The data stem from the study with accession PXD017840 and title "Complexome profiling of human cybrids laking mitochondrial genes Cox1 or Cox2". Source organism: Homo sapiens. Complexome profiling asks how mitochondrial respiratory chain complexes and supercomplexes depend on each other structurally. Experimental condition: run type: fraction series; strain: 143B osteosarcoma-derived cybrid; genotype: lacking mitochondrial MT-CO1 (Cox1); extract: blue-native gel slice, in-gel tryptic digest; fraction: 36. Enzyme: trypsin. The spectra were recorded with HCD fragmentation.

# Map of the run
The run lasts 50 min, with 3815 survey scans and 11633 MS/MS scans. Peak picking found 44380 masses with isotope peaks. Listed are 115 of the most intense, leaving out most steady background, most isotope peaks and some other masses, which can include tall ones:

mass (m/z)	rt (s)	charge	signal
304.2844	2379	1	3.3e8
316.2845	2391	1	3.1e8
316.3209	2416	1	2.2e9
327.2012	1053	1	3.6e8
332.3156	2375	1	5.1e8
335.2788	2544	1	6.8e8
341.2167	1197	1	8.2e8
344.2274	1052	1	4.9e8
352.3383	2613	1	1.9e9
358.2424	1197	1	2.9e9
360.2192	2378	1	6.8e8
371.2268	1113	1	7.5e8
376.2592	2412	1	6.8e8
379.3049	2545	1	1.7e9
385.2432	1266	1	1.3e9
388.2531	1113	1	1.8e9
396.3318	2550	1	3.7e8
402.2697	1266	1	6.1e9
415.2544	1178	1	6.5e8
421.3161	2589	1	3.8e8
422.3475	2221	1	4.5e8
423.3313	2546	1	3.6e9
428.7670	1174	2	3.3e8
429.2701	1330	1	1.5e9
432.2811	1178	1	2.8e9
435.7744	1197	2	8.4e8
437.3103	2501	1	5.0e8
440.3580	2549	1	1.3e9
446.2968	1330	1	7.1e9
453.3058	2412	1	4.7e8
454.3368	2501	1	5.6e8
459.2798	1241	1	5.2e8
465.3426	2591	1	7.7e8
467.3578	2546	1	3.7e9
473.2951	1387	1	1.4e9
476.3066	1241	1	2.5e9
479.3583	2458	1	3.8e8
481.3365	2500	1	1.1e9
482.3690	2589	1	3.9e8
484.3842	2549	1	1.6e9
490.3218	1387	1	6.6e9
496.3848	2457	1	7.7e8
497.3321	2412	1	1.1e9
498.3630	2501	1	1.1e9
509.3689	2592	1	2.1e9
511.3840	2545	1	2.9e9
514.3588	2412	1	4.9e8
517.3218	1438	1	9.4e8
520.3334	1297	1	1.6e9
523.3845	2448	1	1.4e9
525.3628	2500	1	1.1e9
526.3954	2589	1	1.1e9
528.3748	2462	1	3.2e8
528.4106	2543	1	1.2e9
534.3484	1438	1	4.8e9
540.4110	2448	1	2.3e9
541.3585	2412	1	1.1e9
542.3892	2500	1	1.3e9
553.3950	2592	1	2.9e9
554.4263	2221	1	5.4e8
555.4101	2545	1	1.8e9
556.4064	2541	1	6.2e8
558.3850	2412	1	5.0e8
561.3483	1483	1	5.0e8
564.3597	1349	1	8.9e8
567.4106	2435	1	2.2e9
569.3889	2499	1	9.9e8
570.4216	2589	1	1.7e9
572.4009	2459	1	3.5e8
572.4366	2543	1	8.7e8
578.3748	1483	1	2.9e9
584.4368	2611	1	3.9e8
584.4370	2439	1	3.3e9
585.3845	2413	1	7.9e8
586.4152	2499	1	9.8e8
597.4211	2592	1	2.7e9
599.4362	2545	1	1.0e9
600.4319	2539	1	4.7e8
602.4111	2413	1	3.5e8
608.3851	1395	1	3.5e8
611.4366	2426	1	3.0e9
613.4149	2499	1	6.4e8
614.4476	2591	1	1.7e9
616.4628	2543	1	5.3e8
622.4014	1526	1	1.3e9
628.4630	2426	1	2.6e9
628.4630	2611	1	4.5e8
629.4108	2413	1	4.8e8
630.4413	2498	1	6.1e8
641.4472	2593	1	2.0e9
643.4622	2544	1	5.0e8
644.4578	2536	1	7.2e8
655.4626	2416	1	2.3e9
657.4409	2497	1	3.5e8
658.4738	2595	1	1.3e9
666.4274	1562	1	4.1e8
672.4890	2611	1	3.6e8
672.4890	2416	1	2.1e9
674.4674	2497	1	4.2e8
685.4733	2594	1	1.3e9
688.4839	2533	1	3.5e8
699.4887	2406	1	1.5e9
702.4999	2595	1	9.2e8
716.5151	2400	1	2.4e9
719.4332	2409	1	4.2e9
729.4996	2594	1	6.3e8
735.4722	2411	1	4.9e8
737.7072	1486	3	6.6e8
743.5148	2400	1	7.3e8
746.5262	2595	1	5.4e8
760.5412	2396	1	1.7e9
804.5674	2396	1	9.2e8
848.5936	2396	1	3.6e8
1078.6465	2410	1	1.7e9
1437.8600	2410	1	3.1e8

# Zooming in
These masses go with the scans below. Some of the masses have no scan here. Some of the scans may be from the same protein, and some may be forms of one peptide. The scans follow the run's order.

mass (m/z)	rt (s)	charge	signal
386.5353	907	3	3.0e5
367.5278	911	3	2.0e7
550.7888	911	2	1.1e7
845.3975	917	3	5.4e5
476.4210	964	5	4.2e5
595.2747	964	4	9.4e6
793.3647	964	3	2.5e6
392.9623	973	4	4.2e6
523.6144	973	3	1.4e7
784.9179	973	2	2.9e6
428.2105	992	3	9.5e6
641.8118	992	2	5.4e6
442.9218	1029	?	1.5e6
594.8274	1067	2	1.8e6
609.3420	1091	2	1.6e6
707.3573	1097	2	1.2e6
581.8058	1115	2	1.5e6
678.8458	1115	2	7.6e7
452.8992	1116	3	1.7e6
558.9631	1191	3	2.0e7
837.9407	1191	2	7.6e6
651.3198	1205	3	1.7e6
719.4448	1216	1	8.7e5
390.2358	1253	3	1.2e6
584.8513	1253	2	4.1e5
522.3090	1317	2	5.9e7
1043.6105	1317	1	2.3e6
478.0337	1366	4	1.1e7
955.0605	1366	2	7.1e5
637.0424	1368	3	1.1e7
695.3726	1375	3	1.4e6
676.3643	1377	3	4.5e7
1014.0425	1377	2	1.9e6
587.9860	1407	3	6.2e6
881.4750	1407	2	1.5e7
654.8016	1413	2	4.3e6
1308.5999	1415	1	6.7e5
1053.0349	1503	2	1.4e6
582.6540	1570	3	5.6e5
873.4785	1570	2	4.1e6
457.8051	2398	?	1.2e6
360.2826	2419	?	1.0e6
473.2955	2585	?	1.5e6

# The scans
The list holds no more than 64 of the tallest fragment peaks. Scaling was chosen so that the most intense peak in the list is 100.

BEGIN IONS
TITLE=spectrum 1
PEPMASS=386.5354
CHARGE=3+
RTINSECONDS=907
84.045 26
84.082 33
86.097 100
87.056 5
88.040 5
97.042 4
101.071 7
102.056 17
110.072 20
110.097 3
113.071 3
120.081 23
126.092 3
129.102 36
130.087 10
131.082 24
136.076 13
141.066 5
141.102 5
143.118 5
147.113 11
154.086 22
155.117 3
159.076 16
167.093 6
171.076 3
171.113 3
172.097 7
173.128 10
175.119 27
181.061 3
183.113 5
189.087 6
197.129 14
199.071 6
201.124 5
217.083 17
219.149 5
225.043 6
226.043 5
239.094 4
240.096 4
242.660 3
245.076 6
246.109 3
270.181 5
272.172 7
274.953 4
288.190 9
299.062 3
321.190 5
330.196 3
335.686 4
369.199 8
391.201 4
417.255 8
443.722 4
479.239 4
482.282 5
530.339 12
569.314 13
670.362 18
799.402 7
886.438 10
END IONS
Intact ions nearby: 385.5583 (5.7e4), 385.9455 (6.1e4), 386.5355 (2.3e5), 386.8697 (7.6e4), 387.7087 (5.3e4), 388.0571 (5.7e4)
Candidate: LSASETSLH[Carbamidomethyl]R (prob. 90%)
Source protein: Early endosome antigen 1 (EEA1, Q15075)
Interpreted peaks:
- 84.045: imm. E-H2O
- 86.097: imm. L/I
- 102.056: imm. E
- 110.072: imm. H
- 173.128: a2
- 175.119: y1
- 183.113: b2-H2O
- 201.124: b2
- 246.109: internal SAS
- 335.686: y5++
- 369.199: y2
- 391.201: y6-H2O++
- 443.722: y7++
- 479.239: y8++
- 482.282: y3
- 569.314: y4
- 670.362: y5
- 799.402: y6
- 886.438: y7

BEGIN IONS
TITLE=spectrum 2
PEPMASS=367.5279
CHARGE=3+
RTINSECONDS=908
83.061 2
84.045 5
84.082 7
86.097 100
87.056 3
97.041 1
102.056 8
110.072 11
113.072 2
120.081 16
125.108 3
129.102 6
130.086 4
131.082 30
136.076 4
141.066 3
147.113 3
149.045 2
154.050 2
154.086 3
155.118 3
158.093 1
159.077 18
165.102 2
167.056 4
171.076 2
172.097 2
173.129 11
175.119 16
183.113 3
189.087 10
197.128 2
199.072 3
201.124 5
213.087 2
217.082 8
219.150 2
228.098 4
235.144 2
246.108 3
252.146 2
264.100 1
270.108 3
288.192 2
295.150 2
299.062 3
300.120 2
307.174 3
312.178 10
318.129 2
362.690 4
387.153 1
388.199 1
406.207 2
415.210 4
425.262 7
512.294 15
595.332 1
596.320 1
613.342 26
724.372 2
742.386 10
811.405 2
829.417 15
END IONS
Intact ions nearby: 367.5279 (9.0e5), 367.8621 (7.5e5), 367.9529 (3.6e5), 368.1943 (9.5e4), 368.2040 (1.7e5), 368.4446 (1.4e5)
Against scan 1, the neutral mass is about 57.02 Da lighter. The peaks in common include scan 1's b2 and y1. Moved by the same mass, divided by the ion's charge: that scan's y2 to 312.178, y3 to 425.262, y4 to 512.294, y5 to 613.342, y5++ to 307.174.
Candidate: LSASETSLHR (prob. 99%)
Source protein: Early endosome antigen 1 (EEA1, Q15075)
Interpreted peaks:
- 84.045: imm. E-H2O
- 86.097: imm. L/I
- 102.056: imm. E
- 110.072: imm. H
- 131.082: internal SA-CO
- 141.066: internal SA-H2O
- 158.093: y1-NH3
- 159.077: internal SA
- 171.076: internal TS-H2O
- 173.129: a2
- 175.119: y1
- 183.113: b2-H2O
- 189.087: internal TS
- 199.072: internal SE-H2O
- 201.124: b2
- 217.082: internal SE
- 228.098: internal SAS-H2O
- 246.108: internal SAS
- 295.150: y2-NH3
- 300.120: internal SET-H2O
- 307.174: y5++
- 312.178: y2
- 318.129: internal SET
- 362.690: y6-H2O++
- 406.207: y7-H2O++
- 415.210: y7++
- 425.262: y3
- 512.294: y4
- 595.332: y5-H2O
- 596.320: y5-NH3
- 613.342: y5
- 724.372: y6-H2O
- 742.386: y6
- 811.405: y7-H2O
- 829.417: y7

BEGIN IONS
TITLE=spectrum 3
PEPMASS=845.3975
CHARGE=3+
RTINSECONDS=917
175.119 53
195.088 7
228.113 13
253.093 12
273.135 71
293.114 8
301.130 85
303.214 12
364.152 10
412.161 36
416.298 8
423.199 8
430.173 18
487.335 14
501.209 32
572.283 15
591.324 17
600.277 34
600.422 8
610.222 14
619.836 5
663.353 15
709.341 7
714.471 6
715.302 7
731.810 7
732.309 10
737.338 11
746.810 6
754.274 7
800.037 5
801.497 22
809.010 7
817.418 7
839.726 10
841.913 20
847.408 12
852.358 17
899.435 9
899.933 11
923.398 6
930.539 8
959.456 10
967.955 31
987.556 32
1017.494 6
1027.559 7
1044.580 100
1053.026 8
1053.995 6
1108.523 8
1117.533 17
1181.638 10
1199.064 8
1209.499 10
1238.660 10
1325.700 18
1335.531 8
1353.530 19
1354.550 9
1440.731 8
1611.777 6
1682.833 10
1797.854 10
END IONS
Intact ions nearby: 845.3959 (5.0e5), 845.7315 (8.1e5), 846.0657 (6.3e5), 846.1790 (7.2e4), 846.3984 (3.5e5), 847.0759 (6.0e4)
Candidate: HYEAVHDAGNDSGHGGESNLALKR (prob. 99%)
Source protein: Early endosome antigen 1 (EEA1, Q15075)
Interpreted peaks:
- 175.119: y1
- 195.088: internal GH
- 253.093: internal HD
- 273.135: a2
- 293.114: internal YE
- 301.130: b2
- 303.214: y2
- 364.152: internal YEA
- 412.161: b3-H2O
- 416.298: y3
- 423.199: internal AVHD
- 430.173: b3
- 487.335: y4
- 501.209: b4
- 572.283: a5
- 591.324: y11++
- 600.277: b5
- 600.422: y5
- 619.836: y12++
- 663.353: y13++
- 709.341: a6
- 714.471: y6
- 737.338: b6
- 801.497: y7
- 839.726: prec-NH3+++
- 841.913: y17++
- 852.358: b7
- 899.435: y18++
- 899.933: y18++ 13C
- 923.398: b8
- 930.539: y8
- 959.456: y19-NH3++
- 967.955: y19++
- 987.556: y9
- 1017.494: y20++
- 1027.559: y10-NH3
- 1044.580: y10
- 1108.523: y22-H2O++
- 1117.533: y22++
- 1181.638: y11
- 1199.064: y23++
- 1209.499: b11
- 1238.660: y12
- 1325.700: y13
- 1335.531: b13-H2O
- 1353.530: b13
- 1440.731: y14
- 1611.777: y16
- 1682.833: y17
- 1797.854: y18

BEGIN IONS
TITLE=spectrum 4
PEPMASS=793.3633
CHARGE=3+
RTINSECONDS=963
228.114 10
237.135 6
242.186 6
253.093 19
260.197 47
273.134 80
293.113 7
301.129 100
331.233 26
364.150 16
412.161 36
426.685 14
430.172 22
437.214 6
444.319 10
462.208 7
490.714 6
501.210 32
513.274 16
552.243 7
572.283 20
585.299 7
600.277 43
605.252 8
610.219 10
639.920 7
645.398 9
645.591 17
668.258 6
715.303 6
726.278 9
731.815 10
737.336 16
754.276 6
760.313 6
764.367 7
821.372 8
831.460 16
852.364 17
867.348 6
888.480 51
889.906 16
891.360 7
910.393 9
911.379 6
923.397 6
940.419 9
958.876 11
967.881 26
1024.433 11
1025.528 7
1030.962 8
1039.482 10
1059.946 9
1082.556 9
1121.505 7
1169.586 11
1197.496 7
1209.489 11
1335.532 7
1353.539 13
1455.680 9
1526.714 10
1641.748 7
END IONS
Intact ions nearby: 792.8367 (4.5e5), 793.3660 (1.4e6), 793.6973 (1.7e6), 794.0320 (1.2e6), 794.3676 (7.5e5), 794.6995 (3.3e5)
Compared with scan 3, the neutral mass is about 156.10 Da lighter. Recurring here: that scan's b3, b4, b5, b6, b7, b8, b11 and b13. Shifted by that mass: scan 3's y3 to 260.197 (y2 here), y4 to 331.233 (y3 here), y5 to 444.319 (y4 here), y7 to 645.398 (y6 here), y9 to 831.460 (y8 here).
Candidate: HYEAVHDAGNDSGHGGESNLALK (prob. 99%)
Source protein: Early endosome antigen 1 (EEA1, Q15075)
Interpreted peaks:
- 237.135: internal VH
- 242.186: y2-H2O
- 253.093: internal HD
- 260.197: y2
- 273.134: a2
- 293.113: internal YE
- 301.129: b2
- 331.233: y3
- 364.150: internal YEA
- 412.161: b3-H2O
- 426.685: b7++
- 430.172: b3
- 437.214: internal EAVH
- 444.319: y4
- 462.208: b8++
- 490.714: b9++
- 501.210: b4
- 513.274: y10++
- 572.283: a5
- 585.299: y12++
- 600.277: b5
- 605.252: b11++
- 645.398: y6
- 737.336: b6
- 821.372: y17++
- 831.460: y8
- 852.364: b7
- 867.348: b17++
- 888.480: y9
- 889.906: y18++
- 923.397: b8
- 958.876: b19-H2O++
- 967.881: b19++
- 1024.433: b20++
- 1025.528: y10
- 1030.962: y21-NH3++
- 1039.482: y21++
- 1059.946: b21++
- 1082.556: y11
- 1169.586: y12
- 1209.489: b11
- 1335.532: b13-H2O
- 1353.539: b13
- 1455.680: y15
- 1526.714: y16
- 1641.748: y17

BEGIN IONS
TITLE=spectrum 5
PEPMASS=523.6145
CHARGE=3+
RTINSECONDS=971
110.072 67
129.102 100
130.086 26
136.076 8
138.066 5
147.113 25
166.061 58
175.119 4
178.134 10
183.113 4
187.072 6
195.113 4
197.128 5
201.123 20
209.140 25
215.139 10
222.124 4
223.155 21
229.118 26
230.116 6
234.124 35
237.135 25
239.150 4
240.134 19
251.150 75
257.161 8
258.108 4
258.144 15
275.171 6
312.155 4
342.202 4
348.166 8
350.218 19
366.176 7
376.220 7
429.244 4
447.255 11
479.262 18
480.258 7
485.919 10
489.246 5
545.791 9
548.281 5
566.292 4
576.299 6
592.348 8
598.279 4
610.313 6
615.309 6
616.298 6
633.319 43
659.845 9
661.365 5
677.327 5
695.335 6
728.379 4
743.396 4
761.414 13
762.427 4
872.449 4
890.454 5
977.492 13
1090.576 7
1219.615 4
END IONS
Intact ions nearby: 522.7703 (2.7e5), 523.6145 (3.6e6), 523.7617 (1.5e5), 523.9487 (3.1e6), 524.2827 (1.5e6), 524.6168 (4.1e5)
Candidate: IHVELSEKGEATQK (prob. 99%)
Source protein: Early endosome antigen 1 (EEA1, Q15075)
Interpreted peaks:
- 110.072: imm. H
- 129.102: y1-H2O
- 130.086: y1-NH3
- 147.113: y1
- 183.113: internal LS-H2O
- 187.072: internal GE
- 201.123: internal LS
- 209.140: internal HV-CO
- 223.155: a2
- 229.118: internal VE
- 230.116: internal TQ
- 237.135: internal HV
- 240.134: b4++
- 251.150: b2
- 257.161: y2-H2O
- 258.108: internal GEA
- 258.144: y2-NH3
- 275.171: y2
- 342.202: internal VEL
- 348.166: internal HVE-H2O
- 350.218: b3
- 366.176: internal HVE
- 376.220: y3
- 429.244: y4-H2O
- 447.255: y4
- 479.262: b4
- 485.919: y13+++
- 489.246: y9++
- 545.791: y10++
- 576.299: y5
- 592.348: b5
- 610.313: y11++
- 615.309: y6-H2O
- 616.298: y6-NH3
- 633.319: y6
- 659.845: y12++
- 661.365: b6-H2O
- 728.379: y13++
- 743.396: y7-H2O
- 761.414: y7
- 872.449: y8-H2O
- 890.454: y8
- 977.492: y9
- 1090.576: y10
- 1219.615: y11

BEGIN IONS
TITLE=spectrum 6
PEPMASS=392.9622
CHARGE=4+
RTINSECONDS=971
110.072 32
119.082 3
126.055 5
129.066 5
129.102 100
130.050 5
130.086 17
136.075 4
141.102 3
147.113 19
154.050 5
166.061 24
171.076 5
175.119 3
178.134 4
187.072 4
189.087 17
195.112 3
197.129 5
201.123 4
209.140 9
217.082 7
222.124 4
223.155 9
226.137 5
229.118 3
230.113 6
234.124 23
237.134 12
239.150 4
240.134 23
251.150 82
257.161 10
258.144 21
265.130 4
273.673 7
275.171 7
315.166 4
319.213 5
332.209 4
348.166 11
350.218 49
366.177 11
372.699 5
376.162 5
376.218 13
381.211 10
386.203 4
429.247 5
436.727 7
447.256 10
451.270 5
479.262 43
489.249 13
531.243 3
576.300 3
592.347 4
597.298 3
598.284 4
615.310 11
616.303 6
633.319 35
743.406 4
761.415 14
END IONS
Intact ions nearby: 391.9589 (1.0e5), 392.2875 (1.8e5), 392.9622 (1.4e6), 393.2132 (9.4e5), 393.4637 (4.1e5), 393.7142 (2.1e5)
Same neutral mass as scan 5, in a different charge state and at about the same time. Recurring here: that scan's y1, y2, y3, y4, y5, y6, y7 and y9++.
Candidate: IHVELSEKGEATQK (prob. 99%)
Source protein: Early endosome antigen 1 (EEA1, Q15075)
Interpreted peaks:
- 110.072: imm. H
- 129.102: y1-H2O
- 130.086: y1-NH3
- 147.113: y1
- 187.072: internal GE
- 189.087: internal SE-CO
- 201.123: internal LS
- 209.140: internal HV-CO
- 217.082: internal SE
- 223.155: a2
- 229.118: internal VE
- 230.113: internal TQ
- 237.134: internal HV
- 240.134: b4++
- 251.150: b2
- 257.161: y2-H2O
- 258.144: y2-NH3
- 275.171: y2
- 315.166: internal EKG
- 332.209: b3-H2O
- 348.166: internal HVE-H2O
- 350.218: b3
- 366.177: internal HVE
- 372.699: y7-NH3++
- 376.218: y3
- 381.211: y7++
- 386.203: internal KGEA
- 429.247: y4-H2O
- 436.727: y8-H2O++
- 447.256: y4
- 479.262: b4
- 489.249: y9++
- 576.300: y5
- 592.347: b5
- 615.310: y6-H2O
- 633.319: y6
- 743.406: y7-H2O
- 761.415: y7

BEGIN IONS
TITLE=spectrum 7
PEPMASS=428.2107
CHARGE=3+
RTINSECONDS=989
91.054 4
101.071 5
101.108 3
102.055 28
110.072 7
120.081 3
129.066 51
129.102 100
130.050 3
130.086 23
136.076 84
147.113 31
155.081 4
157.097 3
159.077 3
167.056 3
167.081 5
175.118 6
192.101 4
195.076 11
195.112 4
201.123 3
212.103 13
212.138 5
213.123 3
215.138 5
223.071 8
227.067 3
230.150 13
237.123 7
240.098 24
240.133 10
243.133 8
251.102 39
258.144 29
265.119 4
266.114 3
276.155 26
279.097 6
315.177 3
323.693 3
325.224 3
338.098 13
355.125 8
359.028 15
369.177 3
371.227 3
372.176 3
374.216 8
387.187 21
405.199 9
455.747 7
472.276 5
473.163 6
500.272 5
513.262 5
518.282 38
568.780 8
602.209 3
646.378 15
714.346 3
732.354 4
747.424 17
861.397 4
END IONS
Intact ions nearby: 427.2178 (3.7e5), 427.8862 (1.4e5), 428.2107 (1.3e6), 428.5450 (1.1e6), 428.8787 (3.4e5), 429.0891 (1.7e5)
Candidate: EQDYTKLEEK (prob. 99%)
Source protein: Early endosome antigen 1 (EEA1, Q15075)
Interpreted peaks:
- 101.071: imm. Q
- 101.108: imm. K
- 102.055: a1
- 129.102: y1-H2O
- 130.086: y1-NH3
- 136.076: imm. Y
- 147.113: y1
- 212.138: internal TK-H2O
- 215.138: internal LE-CO
- 230.150: internal TK
- 237.123: internal YT-CO
- 240.098: b2-H2O
- 243.133: internal LE
- 251.102: internal DY-CO
- 258.144: y2-H2O
- 265.119: internal YT
- 276.155: y2
- 279.097: internal DY
- 315.177: y5-NH3++
- 323.693: y5++
- 355.125: b3-H2O
- 371.227: internal KLE
- 372.176: internal LEE
- 374.216: y6++
- 387.187: y3-H2O
- 405.199: y3
- 455.747: y7++
- 472.276: internal TKLE
- 500.272: y4-H2O
- 513.262: y8++
- 518.282: y4
- 568.780: y9-NH3++
- 646.378: y5
- 747.424: y6
- 861.397: b7-NH3

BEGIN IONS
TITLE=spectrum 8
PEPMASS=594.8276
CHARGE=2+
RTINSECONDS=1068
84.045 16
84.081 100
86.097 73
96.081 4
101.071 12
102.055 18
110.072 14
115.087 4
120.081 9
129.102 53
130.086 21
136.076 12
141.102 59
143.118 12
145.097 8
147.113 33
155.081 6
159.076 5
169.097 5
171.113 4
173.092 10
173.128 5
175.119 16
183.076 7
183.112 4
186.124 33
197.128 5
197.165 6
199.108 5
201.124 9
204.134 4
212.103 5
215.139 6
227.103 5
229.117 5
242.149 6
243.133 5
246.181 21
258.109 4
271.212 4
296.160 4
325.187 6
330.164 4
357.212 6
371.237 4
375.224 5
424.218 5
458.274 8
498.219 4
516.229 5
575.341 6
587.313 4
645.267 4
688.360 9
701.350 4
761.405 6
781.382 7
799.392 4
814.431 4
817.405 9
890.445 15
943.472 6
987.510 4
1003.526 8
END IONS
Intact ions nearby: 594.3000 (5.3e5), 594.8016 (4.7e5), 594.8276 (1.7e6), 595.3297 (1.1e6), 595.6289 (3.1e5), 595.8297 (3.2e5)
Candidate: K[Carbamidomethyl]LEADSLEVK (prob. 50%); else [Carbamidomethyl]-KLEADSLEVK (prob. 40%)
Source protein: Early endosome antigen 1 (EEA1, Q15075)
Interpreted peaks, taking the likeliest candidate:
- 84.045: imm. E-H2O
- 84.081: imm. K-NH3
- 86.097: imm. L/I
- 102.055: imm. E
- 129.102: y1-H2O
- 130.086: y1-NH3
- 147.113: y1
- 246.181: y2
- 271.212: a2
- 330.164: internal SLE
- 357.212: y3-H2O
- 375.224: y3
- 575.341: y5
- 701.350: b6
- 761.405: y7
- 814.431: b7
- 890.445: y8
- 943.472: b8
- 1003.526: y9

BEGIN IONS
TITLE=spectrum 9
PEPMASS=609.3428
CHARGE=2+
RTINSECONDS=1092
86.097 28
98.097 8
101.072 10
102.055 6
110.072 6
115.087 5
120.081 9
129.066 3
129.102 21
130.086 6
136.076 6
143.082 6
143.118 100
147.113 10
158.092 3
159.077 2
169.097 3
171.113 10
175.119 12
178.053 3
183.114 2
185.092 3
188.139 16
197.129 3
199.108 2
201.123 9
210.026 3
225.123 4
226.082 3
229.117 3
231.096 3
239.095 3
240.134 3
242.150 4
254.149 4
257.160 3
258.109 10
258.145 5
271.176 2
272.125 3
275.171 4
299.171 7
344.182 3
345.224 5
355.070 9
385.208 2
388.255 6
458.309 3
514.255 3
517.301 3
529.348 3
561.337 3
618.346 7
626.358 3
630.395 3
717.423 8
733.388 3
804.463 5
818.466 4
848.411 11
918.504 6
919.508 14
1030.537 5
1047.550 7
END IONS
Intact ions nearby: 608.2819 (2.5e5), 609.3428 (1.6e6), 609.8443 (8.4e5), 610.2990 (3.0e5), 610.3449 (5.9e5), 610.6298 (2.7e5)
Candidate: [Carbamidomethyl]-IQTTVTELQK (prob. 90%)
Source protein: Early endosome antigen 1 (EEA1, Q15075)
Interpreted peaks:
- 86.097: imm. L/I
- 101.072: imm. Q
- 102.055: imm. E
- 129.102: y1-H2O
- 130.086: y1-NH3
- 143.118: a1
- 147.113: y1
- 171.113: b1
- 183.114: internal TV-H2O
- 201.123: internal TV
- 231.096: internal TE
- 242.150: internal LQ
- 257.160: y2-H2O
- 258.145: y2-NH3
- 271.176: a2
- 275.171: y2
- 299.171: b2
- 344.182: internal TEL
- 388.255: y3
- 517.301: y4
- 618.346: y5
- 818.466: y7
- 919.508: y8
- 1030.537: y9-NH3

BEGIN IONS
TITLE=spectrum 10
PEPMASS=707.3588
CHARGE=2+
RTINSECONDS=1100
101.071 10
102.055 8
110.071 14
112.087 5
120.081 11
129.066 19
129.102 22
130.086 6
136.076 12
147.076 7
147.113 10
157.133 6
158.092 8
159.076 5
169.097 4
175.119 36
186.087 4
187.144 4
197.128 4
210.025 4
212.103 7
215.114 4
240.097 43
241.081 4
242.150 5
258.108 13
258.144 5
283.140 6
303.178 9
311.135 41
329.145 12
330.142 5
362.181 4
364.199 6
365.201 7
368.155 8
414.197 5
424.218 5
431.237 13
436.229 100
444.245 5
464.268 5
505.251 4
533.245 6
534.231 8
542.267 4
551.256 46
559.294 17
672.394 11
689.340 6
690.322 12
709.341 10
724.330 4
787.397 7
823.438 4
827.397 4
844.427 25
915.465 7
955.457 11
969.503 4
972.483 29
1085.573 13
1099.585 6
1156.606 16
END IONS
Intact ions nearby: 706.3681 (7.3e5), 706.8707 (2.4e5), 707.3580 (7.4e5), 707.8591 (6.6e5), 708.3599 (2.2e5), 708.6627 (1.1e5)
Candidate: EQALQD[Carbamidomethyl]LQQQR (prob. 75%); else something unlisted (prob. 25%)
Source protein: Early endosome antigen 1 (EEA1, Q15075), if the peptide is right
Interpreted peaks:
- 101.071: imm. Q
- 102.055: a1
- 112.087: imm. R-NH3
- 158.092: y1-NH3
- 175.119: y1
- 240.097: b2-H2O
- 241.081: b2-NH3
- 242.150: internal LQ
- 258.108: b2
- 303.178: y2
- 311.135: b3-H2O
- 329.145: b3
- 414.197: internal LQD[Carbamidomethyl]
- 424.218: b4-H2O
- 431.237: y3
- 542.267: y4-NH3
- 559.294: y4
- 724.330: b6-H2O
- 827.397: y6-NH3
- 844.427: y6
- 955.457: y7-NH3
- 972.483: y7
- 1085.573: y8
- 1156.606: y9

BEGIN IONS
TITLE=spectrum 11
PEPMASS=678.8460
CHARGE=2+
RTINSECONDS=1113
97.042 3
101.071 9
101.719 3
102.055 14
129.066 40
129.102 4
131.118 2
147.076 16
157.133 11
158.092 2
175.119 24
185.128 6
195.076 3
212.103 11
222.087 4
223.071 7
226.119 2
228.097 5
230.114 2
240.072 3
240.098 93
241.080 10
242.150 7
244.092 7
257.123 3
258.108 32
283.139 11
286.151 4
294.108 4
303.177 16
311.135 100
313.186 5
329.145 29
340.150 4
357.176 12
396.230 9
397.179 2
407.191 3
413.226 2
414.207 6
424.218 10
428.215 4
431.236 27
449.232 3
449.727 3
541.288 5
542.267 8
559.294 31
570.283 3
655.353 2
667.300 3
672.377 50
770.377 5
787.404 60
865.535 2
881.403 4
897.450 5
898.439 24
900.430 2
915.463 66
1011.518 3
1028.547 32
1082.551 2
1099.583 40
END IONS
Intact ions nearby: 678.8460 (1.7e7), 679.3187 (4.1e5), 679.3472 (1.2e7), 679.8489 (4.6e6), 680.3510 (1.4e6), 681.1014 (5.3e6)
Candidate: EQALQDLQQQR (prob. 99%)
Source protein: Early endosome antigen 1 (EEA1, Q15075)
Interpreted peaks:
- 101.071: imm. Q
- 102.055: a1
- 157.133: internal AL-CO
- 158.092: y1-NH3
- 175.119: y1
- 185.128: internal AL
- 230.114: a2
- 240.098: b2-H2O
- 241.080: b2-NH3
- 242.150: internal LQ
- 244.092: internal QD
- 257.123: internal QQ
- 258.108: b2
- 286.151: y2-NH3
- 303.177: y2
- 311.135: b3-H2O
- 313.186: internal QAL
- 329.145: b3
- 357.176: internal LQD
- 413.226: y3-H2O
- 414.207: y3-NH3
- 424.218: b4-H2O
- 428.215: internal ALQD
- 431.236: y3
- 449.232: y7-H2O++
- 541.288: y9-H2O++
- 542.267: y4-NH3
- 559.294: y4
- 570.283: b5
- 655.353: y5-NH3
- 667.300: b6-H2O
- 672.377: y5
- 770.377: y6-NH3
- 787.404: y6
- 897.450: y7-H2O
- 898.439: y7-NH3
- 915.463: y7
- 1011.518: y8-NH3
- 1028.547: y8
- 1082.551: y9-NH3
- 1099.583: y9

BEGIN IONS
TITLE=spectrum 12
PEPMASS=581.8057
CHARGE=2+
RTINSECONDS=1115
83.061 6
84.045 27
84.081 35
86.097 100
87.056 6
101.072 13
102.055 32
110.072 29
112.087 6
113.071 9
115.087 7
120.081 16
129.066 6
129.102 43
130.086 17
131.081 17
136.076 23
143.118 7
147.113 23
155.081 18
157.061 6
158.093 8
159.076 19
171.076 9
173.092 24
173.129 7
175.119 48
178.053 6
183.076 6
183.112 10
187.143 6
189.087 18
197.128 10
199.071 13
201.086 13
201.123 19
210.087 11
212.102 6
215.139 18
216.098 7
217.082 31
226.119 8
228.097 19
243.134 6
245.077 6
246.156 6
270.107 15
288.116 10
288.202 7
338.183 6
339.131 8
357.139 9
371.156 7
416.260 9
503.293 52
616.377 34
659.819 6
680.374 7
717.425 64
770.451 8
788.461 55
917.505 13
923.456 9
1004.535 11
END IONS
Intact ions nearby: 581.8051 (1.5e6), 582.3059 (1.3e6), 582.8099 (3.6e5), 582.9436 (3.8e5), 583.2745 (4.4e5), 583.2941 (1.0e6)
Candidate: ASSEATISQLR (prob. 99%)
Source protein: Early endosome antigen 1 (EEA1, Q15075)
Interpreted peaks:
- 84.045: imm. E-H2O
- 86.097: imm. L/I
- 101.072: imm. Q
- 102.055: imm. E
- 112.087: imm. R-NH3
- 131.081: a2
- 155.081: internal AT-H2O
- 158.093: y1-NH3
- 159.076: b2
- 173.092: internal AT
- 173.129: internal IS-CO
- 175.119: y1
- 183.076: internal EA-H2O
- 183.112: internal IS-H2O
- 187.143: internal TI-CO
- 189.087: internal SE-CO
- 197.128: internal TI-H2O
- 199.071: internal SE-H2O
- 201.086: internal EA
- 201.123: internal IS
- 215.139: internal TI
- 216.098: internal SQ
- 217.082: internal SE
- 228.097: b3-H2O
- 270.107: internal SEA-H2O
- 288.116: internal SEA
- 288.202: y2
- 357.139: b4-H2O
- 416.260: y3
- 503.293: y4
- 616.377: y5
- 717.425: y6
- 770.451: y7-H2O
- 788.461: y7
- 917.505: y8
- 1004.535: y9

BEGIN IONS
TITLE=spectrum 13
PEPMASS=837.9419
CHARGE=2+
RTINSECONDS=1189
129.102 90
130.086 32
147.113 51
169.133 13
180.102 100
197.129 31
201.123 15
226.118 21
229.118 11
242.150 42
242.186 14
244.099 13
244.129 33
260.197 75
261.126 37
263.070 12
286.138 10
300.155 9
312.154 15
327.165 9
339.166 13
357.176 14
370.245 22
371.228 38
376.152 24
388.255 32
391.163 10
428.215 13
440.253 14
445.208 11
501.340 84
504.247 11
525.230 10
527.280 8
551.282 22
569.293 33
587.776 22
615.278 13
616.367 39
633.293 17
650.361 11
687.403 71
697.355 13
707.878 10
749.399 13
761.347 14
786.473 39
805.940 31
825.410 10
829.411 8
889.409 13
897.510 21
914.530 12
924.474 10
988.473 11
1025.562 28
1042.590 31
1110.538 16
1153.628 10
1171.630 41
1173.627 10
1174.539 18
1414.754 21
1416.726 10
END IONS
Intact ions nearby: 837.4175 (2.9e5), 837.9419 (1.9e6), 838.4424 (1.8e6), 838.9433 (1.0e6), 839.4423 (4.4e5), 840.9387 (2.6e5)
Candidate: LM[Oxidation]DKEQQVADLQLK (prob. 99%)
Source protein: Early endosome antigen 1 (EEA1, Q15075)
Interpreted peaks:
- 129.102: y1-H2O
- 130.086: y1-NH3
- 147.113: y1
- 197.129: b2-CH4SO
- 201.123: internal DL-CO
- 229.118: internal DL
- 242.150: internal LQ
- 242.186: y2-H2O
- 244.129: internal DK
- 260.197: y2
- 261.126: b2
- 263.070: internal M[Oxidation]D
- 286.138: internal VAD
- 300.155: internal ADL
- 312.154: b3-CH4SO
- 357.176: internal DLQ
- 370.245: y3-H2O
- 371.228: y3-NH3
- 376.152: b3
- 388.255: y3
- 391.163: internal M[Oxidation]DK
- 428.215: internal ADLQ
- 440.253: b4-CH4SO
- 445.208: b7++
- 501.340: y4
- 504.247: b4
- 569.293: b5-CH4SO
- 587.776: b10++
- 615.278: b5-H2O
- 616.367: y5
- 633.293: b5
- 650.361: y11++
- 687.403: y6
- 697.355: b6-CH4SO
- 707.878: y12++
- 761.347: b6
- 786.473: y7
- 805.940: prec-CH4SO++
- 825.410: b7-CH4SO
- 889.409: b7
- 897.510: y8-NH3
- 914.530: y8
- 924.474: b8-CH4SO
- 988.473: b8
- 1025.562: y9-NH3
- 1042.590: y9
- 1110.538: b10-CH4SO
- 1153.628: y10-H2O
- 1171.630: y10
- 1174.539: b10
- 1414.754: y12

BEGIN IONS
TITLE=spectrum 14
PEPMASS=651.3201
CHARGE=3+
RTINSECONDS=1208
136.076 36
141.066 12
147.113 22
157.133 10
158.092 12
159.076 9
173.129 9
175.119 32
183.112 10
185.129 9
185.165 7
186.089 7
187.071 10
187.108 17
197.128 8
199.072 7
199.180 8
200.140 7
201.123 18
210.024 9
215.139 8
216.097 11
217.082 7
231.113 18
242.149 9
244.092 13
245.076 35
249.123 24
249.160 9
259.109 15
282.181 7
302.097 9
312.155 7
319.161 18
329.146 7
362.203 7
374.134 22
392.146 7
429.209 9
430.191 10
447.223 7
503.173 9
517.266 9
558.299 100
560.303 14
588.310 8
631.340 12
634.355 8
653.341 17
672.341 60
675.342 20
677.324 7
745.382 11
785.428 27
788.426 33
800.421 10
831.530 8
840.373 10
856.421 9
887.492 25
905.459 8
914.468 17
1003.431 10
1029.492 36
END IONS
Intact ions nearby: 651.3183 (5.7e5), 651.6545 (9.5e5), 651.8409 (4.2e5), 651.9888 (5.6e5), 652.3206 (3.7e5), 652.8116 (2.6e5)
Candidate: ADLQNHLDTAQNALQD[Carbamidomethyl]K (prob. 40%); else something unlisted (prob. 60%)
Source protein: Early endosome antigen 1 (EEA1, Q15075), if the peptide is right
Interpreted peaks:
- 147.113: y1
- 159.076: a2
- 187.071: b2
- 319.161: y2
- 429.209: y3-H2O
- 430.191: y3-NH3
- 447.223: y3
- 560.303: y4
- 631.340: y5
- 745.382: y6
- 856.421: y7-NH3

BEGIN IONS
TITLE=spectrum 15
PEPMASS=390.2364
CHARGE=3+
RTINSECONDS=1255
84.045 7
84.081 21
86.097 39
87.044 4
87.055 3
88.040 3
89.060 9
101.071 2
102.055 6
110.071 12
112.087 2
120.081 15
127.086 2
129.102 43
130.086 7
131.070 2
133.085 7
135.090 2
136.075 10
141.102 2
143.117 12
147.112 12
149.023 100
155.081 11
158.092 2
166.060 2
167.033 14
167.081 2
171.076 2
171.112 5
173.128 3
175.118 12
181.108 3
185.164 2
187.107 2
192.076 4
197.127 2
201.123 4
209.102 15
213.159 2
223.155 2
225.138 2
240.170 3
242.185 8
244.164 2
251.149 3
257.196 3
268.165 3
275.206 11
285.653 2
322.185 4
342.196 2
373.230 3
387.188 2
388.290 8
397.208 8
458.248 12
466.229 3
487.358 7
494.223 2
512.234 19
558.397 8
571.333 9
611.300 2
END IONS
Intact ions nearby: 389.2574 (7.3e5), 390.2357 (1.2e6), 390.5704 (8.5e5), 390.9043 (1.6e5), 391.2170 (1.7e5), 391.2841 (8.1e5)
Candidate: PGIEDVAVLKK (prob. 99%)
Source protein: Early endosome antigen 1 (EEA1, Q15075)
Interpreted peaks:
- 84.045: imm. E-H2O
- 84.081: imm. K-NH3
- 86.097: imm. L/I
- 88.040: imm. D
- 102.055: imm. E
- 127.086: a2
- 129.102: y1-H2O
- 130.086: y1-NH3
- 147.112: y1
- 155.081: b2
- 240.170: a3
- 257.196: y2-H2O
- 268.165: b3
- 275.206: y2
- 388.290: y3
- 397.208: b4
- 487.358: y4
- 494.223: b5-H2O
- 512.234: b5
- 558.397: y5
- 611.300: b6

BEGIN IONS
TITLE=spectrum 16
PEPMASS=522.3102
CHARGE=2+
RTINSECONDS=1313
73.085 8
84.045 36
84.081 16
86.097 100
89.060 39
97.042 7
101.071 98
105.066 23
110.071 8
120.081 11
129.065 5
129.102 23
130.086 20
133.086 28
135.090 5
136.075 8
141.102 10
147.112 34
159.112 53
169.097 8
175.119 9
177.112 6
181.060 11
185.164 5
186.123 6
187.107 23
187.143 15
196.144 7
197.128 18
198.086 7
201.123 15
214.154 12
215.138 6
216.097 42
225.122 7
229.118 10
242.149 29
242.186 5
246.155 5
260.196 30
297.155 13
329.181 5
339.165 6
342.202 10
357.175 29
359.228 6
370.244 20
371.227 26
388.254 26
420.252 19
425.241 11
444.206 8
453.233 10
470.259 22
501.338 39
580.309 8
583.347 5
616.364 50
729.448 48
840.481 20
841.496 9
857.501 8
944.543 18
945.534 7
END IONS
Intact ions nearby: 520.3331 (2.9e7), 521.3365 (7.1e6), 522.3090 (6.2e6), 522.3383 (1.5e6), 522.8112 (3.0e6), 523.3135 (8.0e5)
Candidate: VSQLDIQIK (prob. 99%)
Source protein: Early endosome antigen 1 (EEA1, Q15075)
Interpreted peaks:
- 84.045: imm. Q-NH3
- 84.081: imm. K-NH3
- 86.097: imm. L/I
- 101.071: imm. Q
- 129.102: y1-H2O
- 130.086: y1-NH3
- 147.112: y1
- 159.112: a2
- 169.097: b2-H2O
- 187.107: b2
- 198.086: internal SQ-H2O
- 201.123: internal LD-CO
- 214.154: internal QL-CO
- 216.097: internal SQ
- 229.118: internal LD
- 242.149: internal QL
- 242.186: y2-H2O
- 260.196: y2
- 297.155: b3-H2O
- 329.181: internal SQL
- 342.202: internal LDI
- 357.175: internal QLD
- 370.244: y3-H2O
- 371.227: y3-NH3
- 388.254: y3
- 420.252: y7-H2O++
- 444.206: internal SQLD
- 470.259: internal QLDI
- 501.338: y4
- 616.364: y5
- 729.448: y6
- 840.481: y7-NH3
- 857.501: y7
- 944.543: y8

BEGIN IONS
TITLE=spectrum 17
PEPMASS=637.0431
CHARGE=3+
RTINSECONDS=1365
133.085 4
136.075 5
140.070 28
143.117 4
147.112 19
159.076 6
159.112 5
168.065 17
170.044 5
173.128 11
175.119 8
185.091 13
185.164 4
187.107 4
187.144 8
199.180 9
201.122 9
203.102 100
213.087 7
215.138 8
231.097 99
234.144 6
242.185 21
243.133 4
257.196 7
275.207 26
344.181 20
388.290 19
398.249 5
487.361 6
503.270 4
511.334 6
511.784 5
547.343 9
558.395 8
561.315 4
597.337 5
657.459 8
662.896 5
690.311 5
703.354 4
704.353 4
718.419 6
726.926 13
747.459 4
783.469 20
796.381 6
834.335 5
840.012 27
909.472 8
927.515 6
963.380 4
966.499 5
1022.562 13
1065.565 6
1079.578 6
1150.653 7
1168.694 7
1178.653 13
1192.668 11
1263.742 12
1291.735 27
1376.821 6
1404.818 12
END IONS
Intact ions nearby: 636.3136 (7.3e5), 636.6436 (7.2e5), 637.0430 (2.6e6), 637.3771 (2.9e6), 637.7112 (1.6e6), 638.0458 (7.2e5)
Relative to scan 15, this peptide measures about 740.42 Da heavier. The peaks in common include scan 15's y1, y2, y3, y4 and y5.
Candidate: TELLQRPGIEDVAVLKK (prob. 99%)
Source protein: Early endosome antigen 1 (EEA1, Q15075)
Interpreted peaks:
- 147.112: y1
- 203.102: a2
- 213.087: b2-H2O
- 215.138: internal EL-CO
- 231.097: b2
- 242.185: internal LK
- 243.133: internal EL
- 257.196: y2-H2O
- 275.207: y2
- 344.181: b3
- 388.290: y3
- 398.249: internal LQR
- 487.361: y4
- 511.334: internal LLQR
- 558.395: y5
- 657.459: y6
- 662.896: y12++
- 718.419: y13-NH3++
- 726.926: y13++
- 783.469: y14++
- 840.012: y15++
- 1168.694: y11

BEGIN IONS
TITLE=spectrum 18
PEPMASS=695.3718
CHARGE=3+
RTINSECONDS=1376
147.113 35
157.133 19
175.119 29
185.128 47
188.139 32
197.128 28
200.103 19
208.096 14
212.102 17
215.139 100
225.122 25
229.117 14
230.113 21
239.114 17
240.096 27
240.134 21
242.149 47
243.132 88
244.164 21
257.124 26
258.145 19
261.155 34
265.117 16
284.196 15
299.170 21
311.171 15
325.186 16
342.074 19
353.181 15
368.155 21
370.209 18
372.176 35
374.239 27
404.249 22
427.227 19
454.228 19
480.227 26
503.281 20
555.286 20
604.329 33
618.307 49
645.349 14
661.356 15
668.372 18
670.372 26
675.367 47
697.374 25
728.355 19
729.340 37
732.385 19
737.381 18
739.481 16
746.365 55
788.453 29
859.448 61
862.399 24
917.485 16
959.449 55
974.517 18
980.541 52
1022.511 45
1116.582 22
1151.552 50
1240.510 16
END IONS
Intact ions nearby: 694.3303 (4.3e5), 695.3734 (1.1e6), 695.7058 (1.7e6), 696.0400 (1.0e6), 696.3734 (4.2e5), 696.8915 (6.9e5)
Candidate: unidentified

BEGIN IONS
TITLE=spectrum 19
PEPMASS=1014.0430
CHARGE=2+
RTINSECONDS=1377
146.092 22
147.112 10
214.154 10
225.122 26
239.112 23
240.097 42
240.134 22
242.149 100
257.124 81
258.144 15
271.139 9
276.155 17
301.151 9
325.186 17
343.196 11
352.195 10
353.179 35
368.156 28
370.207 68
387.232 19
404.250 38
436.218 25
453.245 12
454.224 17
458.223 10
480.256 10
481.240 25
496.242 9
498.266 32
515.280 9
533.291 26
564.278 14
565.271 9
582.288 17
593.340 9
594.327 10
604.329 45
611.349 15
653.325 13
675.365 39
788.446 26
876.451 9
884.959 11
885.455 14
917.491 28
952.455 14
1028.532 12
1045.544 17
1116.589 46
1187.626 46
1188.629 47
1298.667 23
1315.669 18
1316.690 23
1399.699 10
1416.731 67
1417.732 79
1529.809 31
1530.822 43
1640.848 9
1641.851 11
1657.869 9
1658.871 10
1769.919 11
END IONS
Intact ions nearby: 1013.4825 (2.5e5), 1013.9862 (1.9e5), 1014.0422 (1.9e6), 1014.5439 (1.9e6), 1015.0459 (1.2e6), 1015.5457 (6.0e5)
Candidate: LQQQLTQAAQELAAEKEK (prob. 99%)
Source protein: Early endosome antigen 1 (EEA1, Q15075)
Interpreted peaks:
- 147.112: y1
- 214.154: a2
- 225.122: b2-NH3
- 242.149: b2
- 257.124: internal QQ
- 258.144: y2-H2O
- 271.139: internal QAA
- 276.155: y2
- 301.151: internal TQA
- 325.186: internal QLT-H2O
- 343.196: internal QLT
- 352.195: b3-H2O
- 353.179: b3-NH3
- 370.207: b3
- 404.250: y3
- 458.223: internal AEKE
- 480.256: b4-H2O
- 481.240: b4-NH3
- 498.266: b4
- 515.280: y4-H2O
- 533.291: y4
- 593.340: b5-H2O
- 604.329: y5
- 611.349: b5
- 675.365: y6
- 788.446: y7
- 884.959: y16-NH3++
- 885.455: y16-NH3++ 13C
- 917.491: y8
- 1028.532: y9-NH3
- 1045.544: y9
- 1116.589: y10
- 1187.626: y11
- 1188.629: y11 13C
- 1315.669: y12
- 1399.699: y13-NH3
- 1416.731: y13
- 1417.732: y13 13C
- 1529.809: y14
- 1530.822: y14 13C
- 1640.848: y15-NH3
- 1641.851: y15-NH3 13C
- 1657.869: y15
- 1658.871: y15 13C

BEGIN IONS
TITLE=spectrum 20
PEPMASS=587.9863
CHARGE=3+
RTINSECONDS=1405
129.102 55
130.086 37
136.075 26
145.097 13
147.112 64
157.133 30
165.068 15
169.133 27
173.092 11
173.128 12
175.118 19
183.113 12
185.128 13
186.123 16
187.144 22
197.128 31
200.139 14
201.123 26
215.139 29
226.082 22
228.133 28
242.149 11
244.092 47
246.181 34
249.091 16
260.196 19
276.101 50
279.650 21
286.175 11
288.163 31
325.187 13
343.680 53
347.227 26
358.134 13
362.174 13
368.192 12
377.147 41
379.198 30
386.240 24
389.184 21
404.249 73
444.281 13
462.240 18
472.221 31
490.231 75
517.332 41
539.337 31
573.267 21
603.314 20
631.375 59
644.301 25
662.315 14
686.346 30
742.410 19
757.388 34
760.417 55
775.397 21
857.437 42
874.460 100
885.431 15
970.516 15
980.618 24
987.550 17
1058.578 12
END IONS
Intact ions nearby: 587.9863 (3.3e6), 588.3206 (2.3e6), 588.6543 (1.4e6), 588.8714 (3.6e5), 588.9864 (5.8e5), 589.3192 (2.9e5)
Candidate: LTM[Oxidation]QITALNENLGTVK (prob. 99%)
Source protein: Early endosome antigen 1 (EEA1, Q15075)
Interpreted peaks:
- 129.102: y1-H2O
- 130.086: y1-NH3
- 145.097: internal TA-CO
- 147.112: y1
- 157.133: internal AL-CO
- 173.092: internal TA
- 173.128: internal TV-CO
- 183.113: internal TV-H2O
- 185.128: internal AL
- 187.144: a2
- 197.128: b2-H2O
- 200.139: internal LN-CO
- 201.123: internal TV
- 215.139: b2
- 226.082: internal NE-H2O
- 228.133: internal LN
- 242.149: internal QI
- 244.092: internal NE
- 246.181: y2
- 249.091: internal TM[Oxidation]
- 276.101: internal M[Oxidation]Q
- 286.175: internal ITA
- 347.227: y3
- 358.134: internal NEN
- 362.174: b3
- 377.147: internal TM[Oxidation]Q
- 386.240: y4-H2O
- 389.184: internal M[Oxidation]QI
- 404.249: y4
- 462.240: a4
- 472.221: b4-H2O
- 490.231: b4
- 517.332: y5
- 603.314: b5
- 631.375: y6
- 686.346: b6-H2O
- 742.410: y7-H2O
- 757.388: b7-H2O
- 760.417: y7
- 775.397: b7
- 857.437: y8-NH3
- 874.460: y8
- 970.516: y9-NH3
- 987.550: y9
- 1058.578: y10

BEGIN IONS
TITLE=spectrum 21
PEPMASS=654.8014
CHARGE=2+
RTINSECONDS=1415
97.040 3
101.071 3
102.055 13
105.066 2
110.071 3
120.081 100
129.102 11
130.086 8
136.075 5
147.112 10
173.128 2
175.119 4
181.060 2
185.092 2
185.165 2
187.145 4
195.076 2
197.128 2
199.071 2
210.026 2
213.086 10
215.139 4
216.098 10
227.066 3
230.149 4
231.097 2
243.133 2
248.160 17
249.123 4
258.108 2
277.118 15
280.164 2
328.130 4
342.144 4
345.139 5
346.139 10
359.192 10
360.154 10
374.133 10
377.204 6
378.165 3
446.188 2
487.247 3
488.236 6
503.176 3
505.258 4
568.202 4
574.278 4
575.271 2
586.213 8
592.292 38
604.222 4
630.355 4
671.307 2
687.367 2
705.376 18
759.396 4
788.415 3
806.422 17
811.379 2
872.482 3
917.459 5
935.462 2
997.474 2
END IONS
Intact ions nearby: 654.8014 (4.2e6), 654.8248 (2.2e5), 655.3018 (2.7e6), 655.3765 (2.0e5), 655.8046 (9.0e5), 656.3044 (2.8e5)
Candidate: [Gln->pyro-Glu]-QDFETLSQETK (prob. 99%)
Source protein: Early endosome antigen 1 (EEA1, Q15075)
Interpreted peaks:
- 101.071: imm. Q
- 102.055: imm. E
- 120.081: imm. F
- 129.102: y1-H2O
- 130.086: y1-NH3
- 147.112: y1
- 187.145: internal TL-CO
- 197.128: internal TL-H2O
- 199.071: a2
- 213.086: internal ET-H2O
- 215.139: internal TL
- 216.098: internal SQ
- 227.066: b2
- 230.149: y2-H2O
- 231.097: internal ET
- 248.160: y2
- 249.123: internal FE-CO
- 258.108: internal QE
- 277.118: internal FE
- 345.139: internal SQE
- 346.139: a3
- 359.192: y3-H2O
- 360.154: internal FET-H2O
- 374.133: b3
- 377.204: y3
- 378.165: internal FET
- 446.188: internal SQET
- 487.247: y4-H2O
- 488.236: y4-NH3
- 503.176: b4
- 505.258: y4
- 574.278: y5-H2O
- 575.271: y5-NH3
- 586.213: b5-H2O
- 592.292: y5
- 604.222: b5
- 687.367: y6-H2O
- 705.376: y6
- 788.415: y7-H2O
- 806.422: y7
- 917.459: y8-H2O
- 935.462: y8

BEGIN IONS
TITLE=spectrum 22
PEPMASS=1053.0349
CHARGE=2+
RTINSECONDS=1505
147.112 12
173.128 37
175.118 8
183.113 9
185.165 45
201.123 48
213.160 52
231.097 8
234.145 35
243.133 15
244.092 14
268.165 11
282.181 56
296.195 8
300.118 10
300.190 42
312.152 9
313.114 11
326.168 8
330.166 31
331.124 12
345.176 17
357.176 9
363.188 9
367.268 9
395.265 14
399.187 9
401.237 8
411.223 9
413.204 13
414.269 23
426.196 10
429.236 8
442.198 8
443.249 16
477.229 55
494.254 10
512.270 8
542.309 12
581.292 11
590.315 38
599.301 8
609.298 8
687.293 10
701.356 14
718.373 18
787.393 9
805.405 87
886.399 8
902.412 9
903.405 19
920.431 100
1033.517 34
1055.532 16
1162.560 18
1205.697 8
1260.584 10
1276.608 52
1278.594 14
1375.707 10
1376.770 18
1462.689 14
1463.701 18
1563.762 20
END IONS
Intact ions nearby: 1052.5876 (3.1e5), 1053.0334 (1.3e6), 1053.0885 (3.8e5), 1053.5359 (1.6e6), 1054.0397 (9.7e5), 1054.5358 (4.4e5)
Candidate: VLSLETSVNELN[Deamidated]SQLNESK (prob. 99%)
Source protein: Early endosome antigen 1 (EEA1, Q15075)
Interpreted peaks:
- 147.112: y1
- 173.128: internal LS-CO
- 183.113: internal LS-H2O
- 185.165: a2
- 201.123: internal LS
- 213.160: b2
- 231.097: internal ET
- 234.145: y2
- 243.133: internal LE
- 244.092: internal NE
- 282.181: b3-H2O
- 300.190: b3
- 313.114: internal N[Deamidated]SQ-H2O
- 330.166: internal SLE
- 331.124: internal N[Deamidated]SQ
- 345.176: y3-H2O
- 357.176: internal NEL
- 363.188: y3
- 395.265: b4-H2O
- 443.249: internal LSLE
- 477.229: y4
- 590.315: y5
- 718.373: y6
- 787.393: y7-H2O
- 805.405: y7
- 902.412: y8-H2O
- 903.405: y8-NH3
- 920.431: y8
- 1033.517: y9
- 1055.532: b10-NH3
- 1162.560: y10
- 1276.608: y11
- 1462.689: y13
- 1463.701: y13 13C
- 1563.762: y14

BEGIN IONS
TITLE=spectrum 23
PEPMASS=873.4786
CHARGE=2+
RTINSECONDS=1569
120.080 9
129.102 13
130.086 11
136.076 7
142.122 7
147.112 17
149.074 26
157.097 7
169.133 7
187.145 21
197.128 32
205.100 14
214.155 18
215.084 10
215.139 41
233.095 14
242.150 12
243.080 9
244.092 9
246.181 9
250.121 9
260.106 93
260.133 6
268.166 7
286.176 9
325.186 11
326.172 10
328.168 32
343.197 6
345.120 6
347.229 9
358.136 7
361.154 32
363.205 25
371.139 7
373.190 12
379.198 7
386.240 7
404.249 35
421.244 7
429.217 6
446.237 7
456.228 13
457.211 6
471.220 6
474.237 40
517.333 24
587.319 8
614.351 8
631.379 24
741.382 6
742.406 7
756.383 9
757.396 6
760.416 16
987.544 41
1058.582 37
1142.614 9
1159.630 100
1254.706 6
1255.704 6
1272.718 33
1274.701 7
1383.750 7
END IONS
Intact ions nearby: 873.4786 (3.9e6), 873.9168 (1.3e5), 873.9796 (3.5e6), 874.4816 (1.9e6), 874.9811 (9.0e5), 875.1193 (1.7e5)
Against scan 20, the neutral mass is about 15.99 Da lighter. Shared peaks include that scan's y2, y3, y4, y5, y6, y7, y9 and y10. Shifted by that mass: scan 20's b4 to 474.237, b5 to 587.319.
Candidate: LTMQITALNENLGTVK (prob. 99%)
Source protein: Early endosome antigen 1 (EEA1, Q15075)
Interpreted peaks:
- 129.102: y1-H2O
- 130.086: y1-NH3
- 147.112: y1
- 187.145: a2
- 197.128: b2-H2O
- 205.100: internal TM-CO
- 214.155: internal QI-CO
- 215.084: internal TM-H2O
- 215.139: b2
- 233.095: internal TM
- 242.150: internal QI
- 244.092: internal NE
- 246.181: y2
- 260.106: internal MQ
- 268.166: internal ITA-H2O
- 286.176: internal ITA
- 325.186: internal QIT-H2O
- 328.168: b3-H2O
- 343.197: internal QIT
- 347.229: y3
- 358.136: internal NEN
- 361.154: internal TMQ
- 373.190: internal MQI
- 386.240: y4-H2O
- 404.249: y4
- 429.217: y8-NH3++
- 456.228: b4-H2O
- 457.211: b4-NH3
- 471.220: internal LNEN
- 474.237: b4
- 517.333: y5
- 587.319: b5
- 614.351: y6-NH3
- 631.379: y6
- 742.406: y7-H2O
- 760.416: y7
- 987.544: y9
- 1058.582: y10
- 1159.630: y11
- 1254.706: y12-H2O
- 1255.704: y12-H2O 13C
- 1272.718: y12
- 1383.750: y13-NH3

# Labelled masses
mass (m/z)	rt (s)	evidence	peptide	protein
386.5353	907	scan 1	LSASETSLH[Carbamidomethyl]R	EEA1
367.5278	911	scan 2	LSASETSLHR	EEA1
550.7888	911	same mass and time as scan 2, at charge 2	LSASETSLHR	EEA1
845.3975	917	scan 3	HYEAVHDAGNDSGHGGESNLALKR	EEA1
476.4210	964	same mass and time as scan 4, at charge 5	HYEAVHDAGNDSGHGGESNLALK	EEA1
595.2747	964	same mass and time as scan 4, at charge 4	HYEAVHDAGNDSGHGGESNLALK	EEA1
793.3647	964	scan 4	HYEAVHDAGNDSGHGGESNLALK	EEA1
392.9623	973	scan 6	IHVELSEKGEATQK	EEA1
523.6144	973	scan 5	IHVELSEKGEATQK	EEA1
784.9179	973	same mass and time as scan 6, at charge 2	IHVELSEKGEATQK	EEA1
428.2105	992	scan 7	EQDYTKLEEK	EEA1
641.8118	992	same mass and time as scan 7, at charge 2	EQDYTKLEEK	EEA1
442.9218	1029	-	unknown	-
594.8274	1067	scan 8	K[Carbamidomethyl]LEADSLEVK (site uncertain)	EEA1
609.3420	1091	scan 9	[Carbamidomethyl]-IQTTVTELQK	EEA1
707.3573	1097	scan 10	EQALQD[Carbamidomethyl]LQQQR (uncertain)	EEA1, if the peptide is right
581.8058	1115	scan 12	ASSEATISQLR	EEA1
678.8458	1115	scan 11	EQALQDLQQQR	EEA1
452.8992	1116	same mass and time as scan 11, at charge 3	EQALQDLQQQR	EEA1
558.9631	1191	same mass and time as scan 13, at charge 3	LM[Oxidation]DKEQQVADLQLK	EEA1
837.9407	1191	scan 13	LM[Oxidation]DKEQQVADLQLK	EEA1
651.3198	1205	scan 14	ADLQNHLDTAQNALQD[Carbamidomethyl]K (only a guess)	EEA1, if the peptide is right
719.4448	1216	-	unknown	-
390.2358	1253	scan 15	PGIEDVAVLKK	EEA1
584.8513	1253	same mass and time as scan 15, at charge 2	PGIEDVAVLKK	EEA1
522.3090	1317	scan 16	VSQLDIQIK	EEA1
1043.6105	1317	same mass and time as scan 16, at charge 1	VSQLDIQIK	EEA1
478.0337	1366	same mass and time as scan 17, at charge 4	TELLQRPGIEDVAVLKK	EEA1
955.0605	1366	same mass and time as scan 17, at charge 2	TELLQRPGIEDVAVLKK	EEA1
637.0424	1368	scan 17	TELLQRPGIEDVAVLKK	EEA1
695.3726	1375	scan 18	unknown	-
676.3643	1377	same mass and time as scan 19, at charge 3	LQQQLTQAAQELAAEKEK	EEA1
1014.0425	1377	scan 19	LQQQLTQAAQELAAEKEK	EEA1
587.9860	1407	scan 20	LTM[Oxidation]QITALNENLGTVK	EEA1
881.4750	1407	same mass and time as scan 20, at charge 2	LTM[Oxidation]QITALNENLGTVK	EEA1
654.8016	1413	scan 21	[Gln->pyro-Glu]-QDFETLSQETK	EEA1
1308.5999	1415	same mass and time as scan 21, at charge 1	[Gln->pyro-Glu]-QDFETLSQETK	EEA1
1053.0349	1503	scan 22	VLSLETSVNELN[Deamidated]SQLNESK	EEA1
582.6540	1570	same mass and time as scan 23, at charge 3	LTMQITALNENLGTVK	EEA1
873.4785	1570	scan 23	LTMQITALNENLGTVK	EEA1
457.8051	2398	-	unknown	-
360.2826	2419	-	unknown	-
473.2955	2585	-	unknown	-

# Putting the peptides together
- Scans 1, 2, 3, 4, 5, 6, 7, 8, 9, 11, 12, 13, 15, 16, 17, 19, 20, 21, 22 and 23: 17 peptides of Early endosome antigen 1 (EEA1, Q15075). These scans cover residues 59-82, 212-228, 263-273, 315-324, 353-376, 448-461, 616-634, 637-645, 734-743, 747-757, 814-824, 834-843, 996-1013 and 1239-1254 of its 1411 residues. Scans 10 and 14 may belong here too.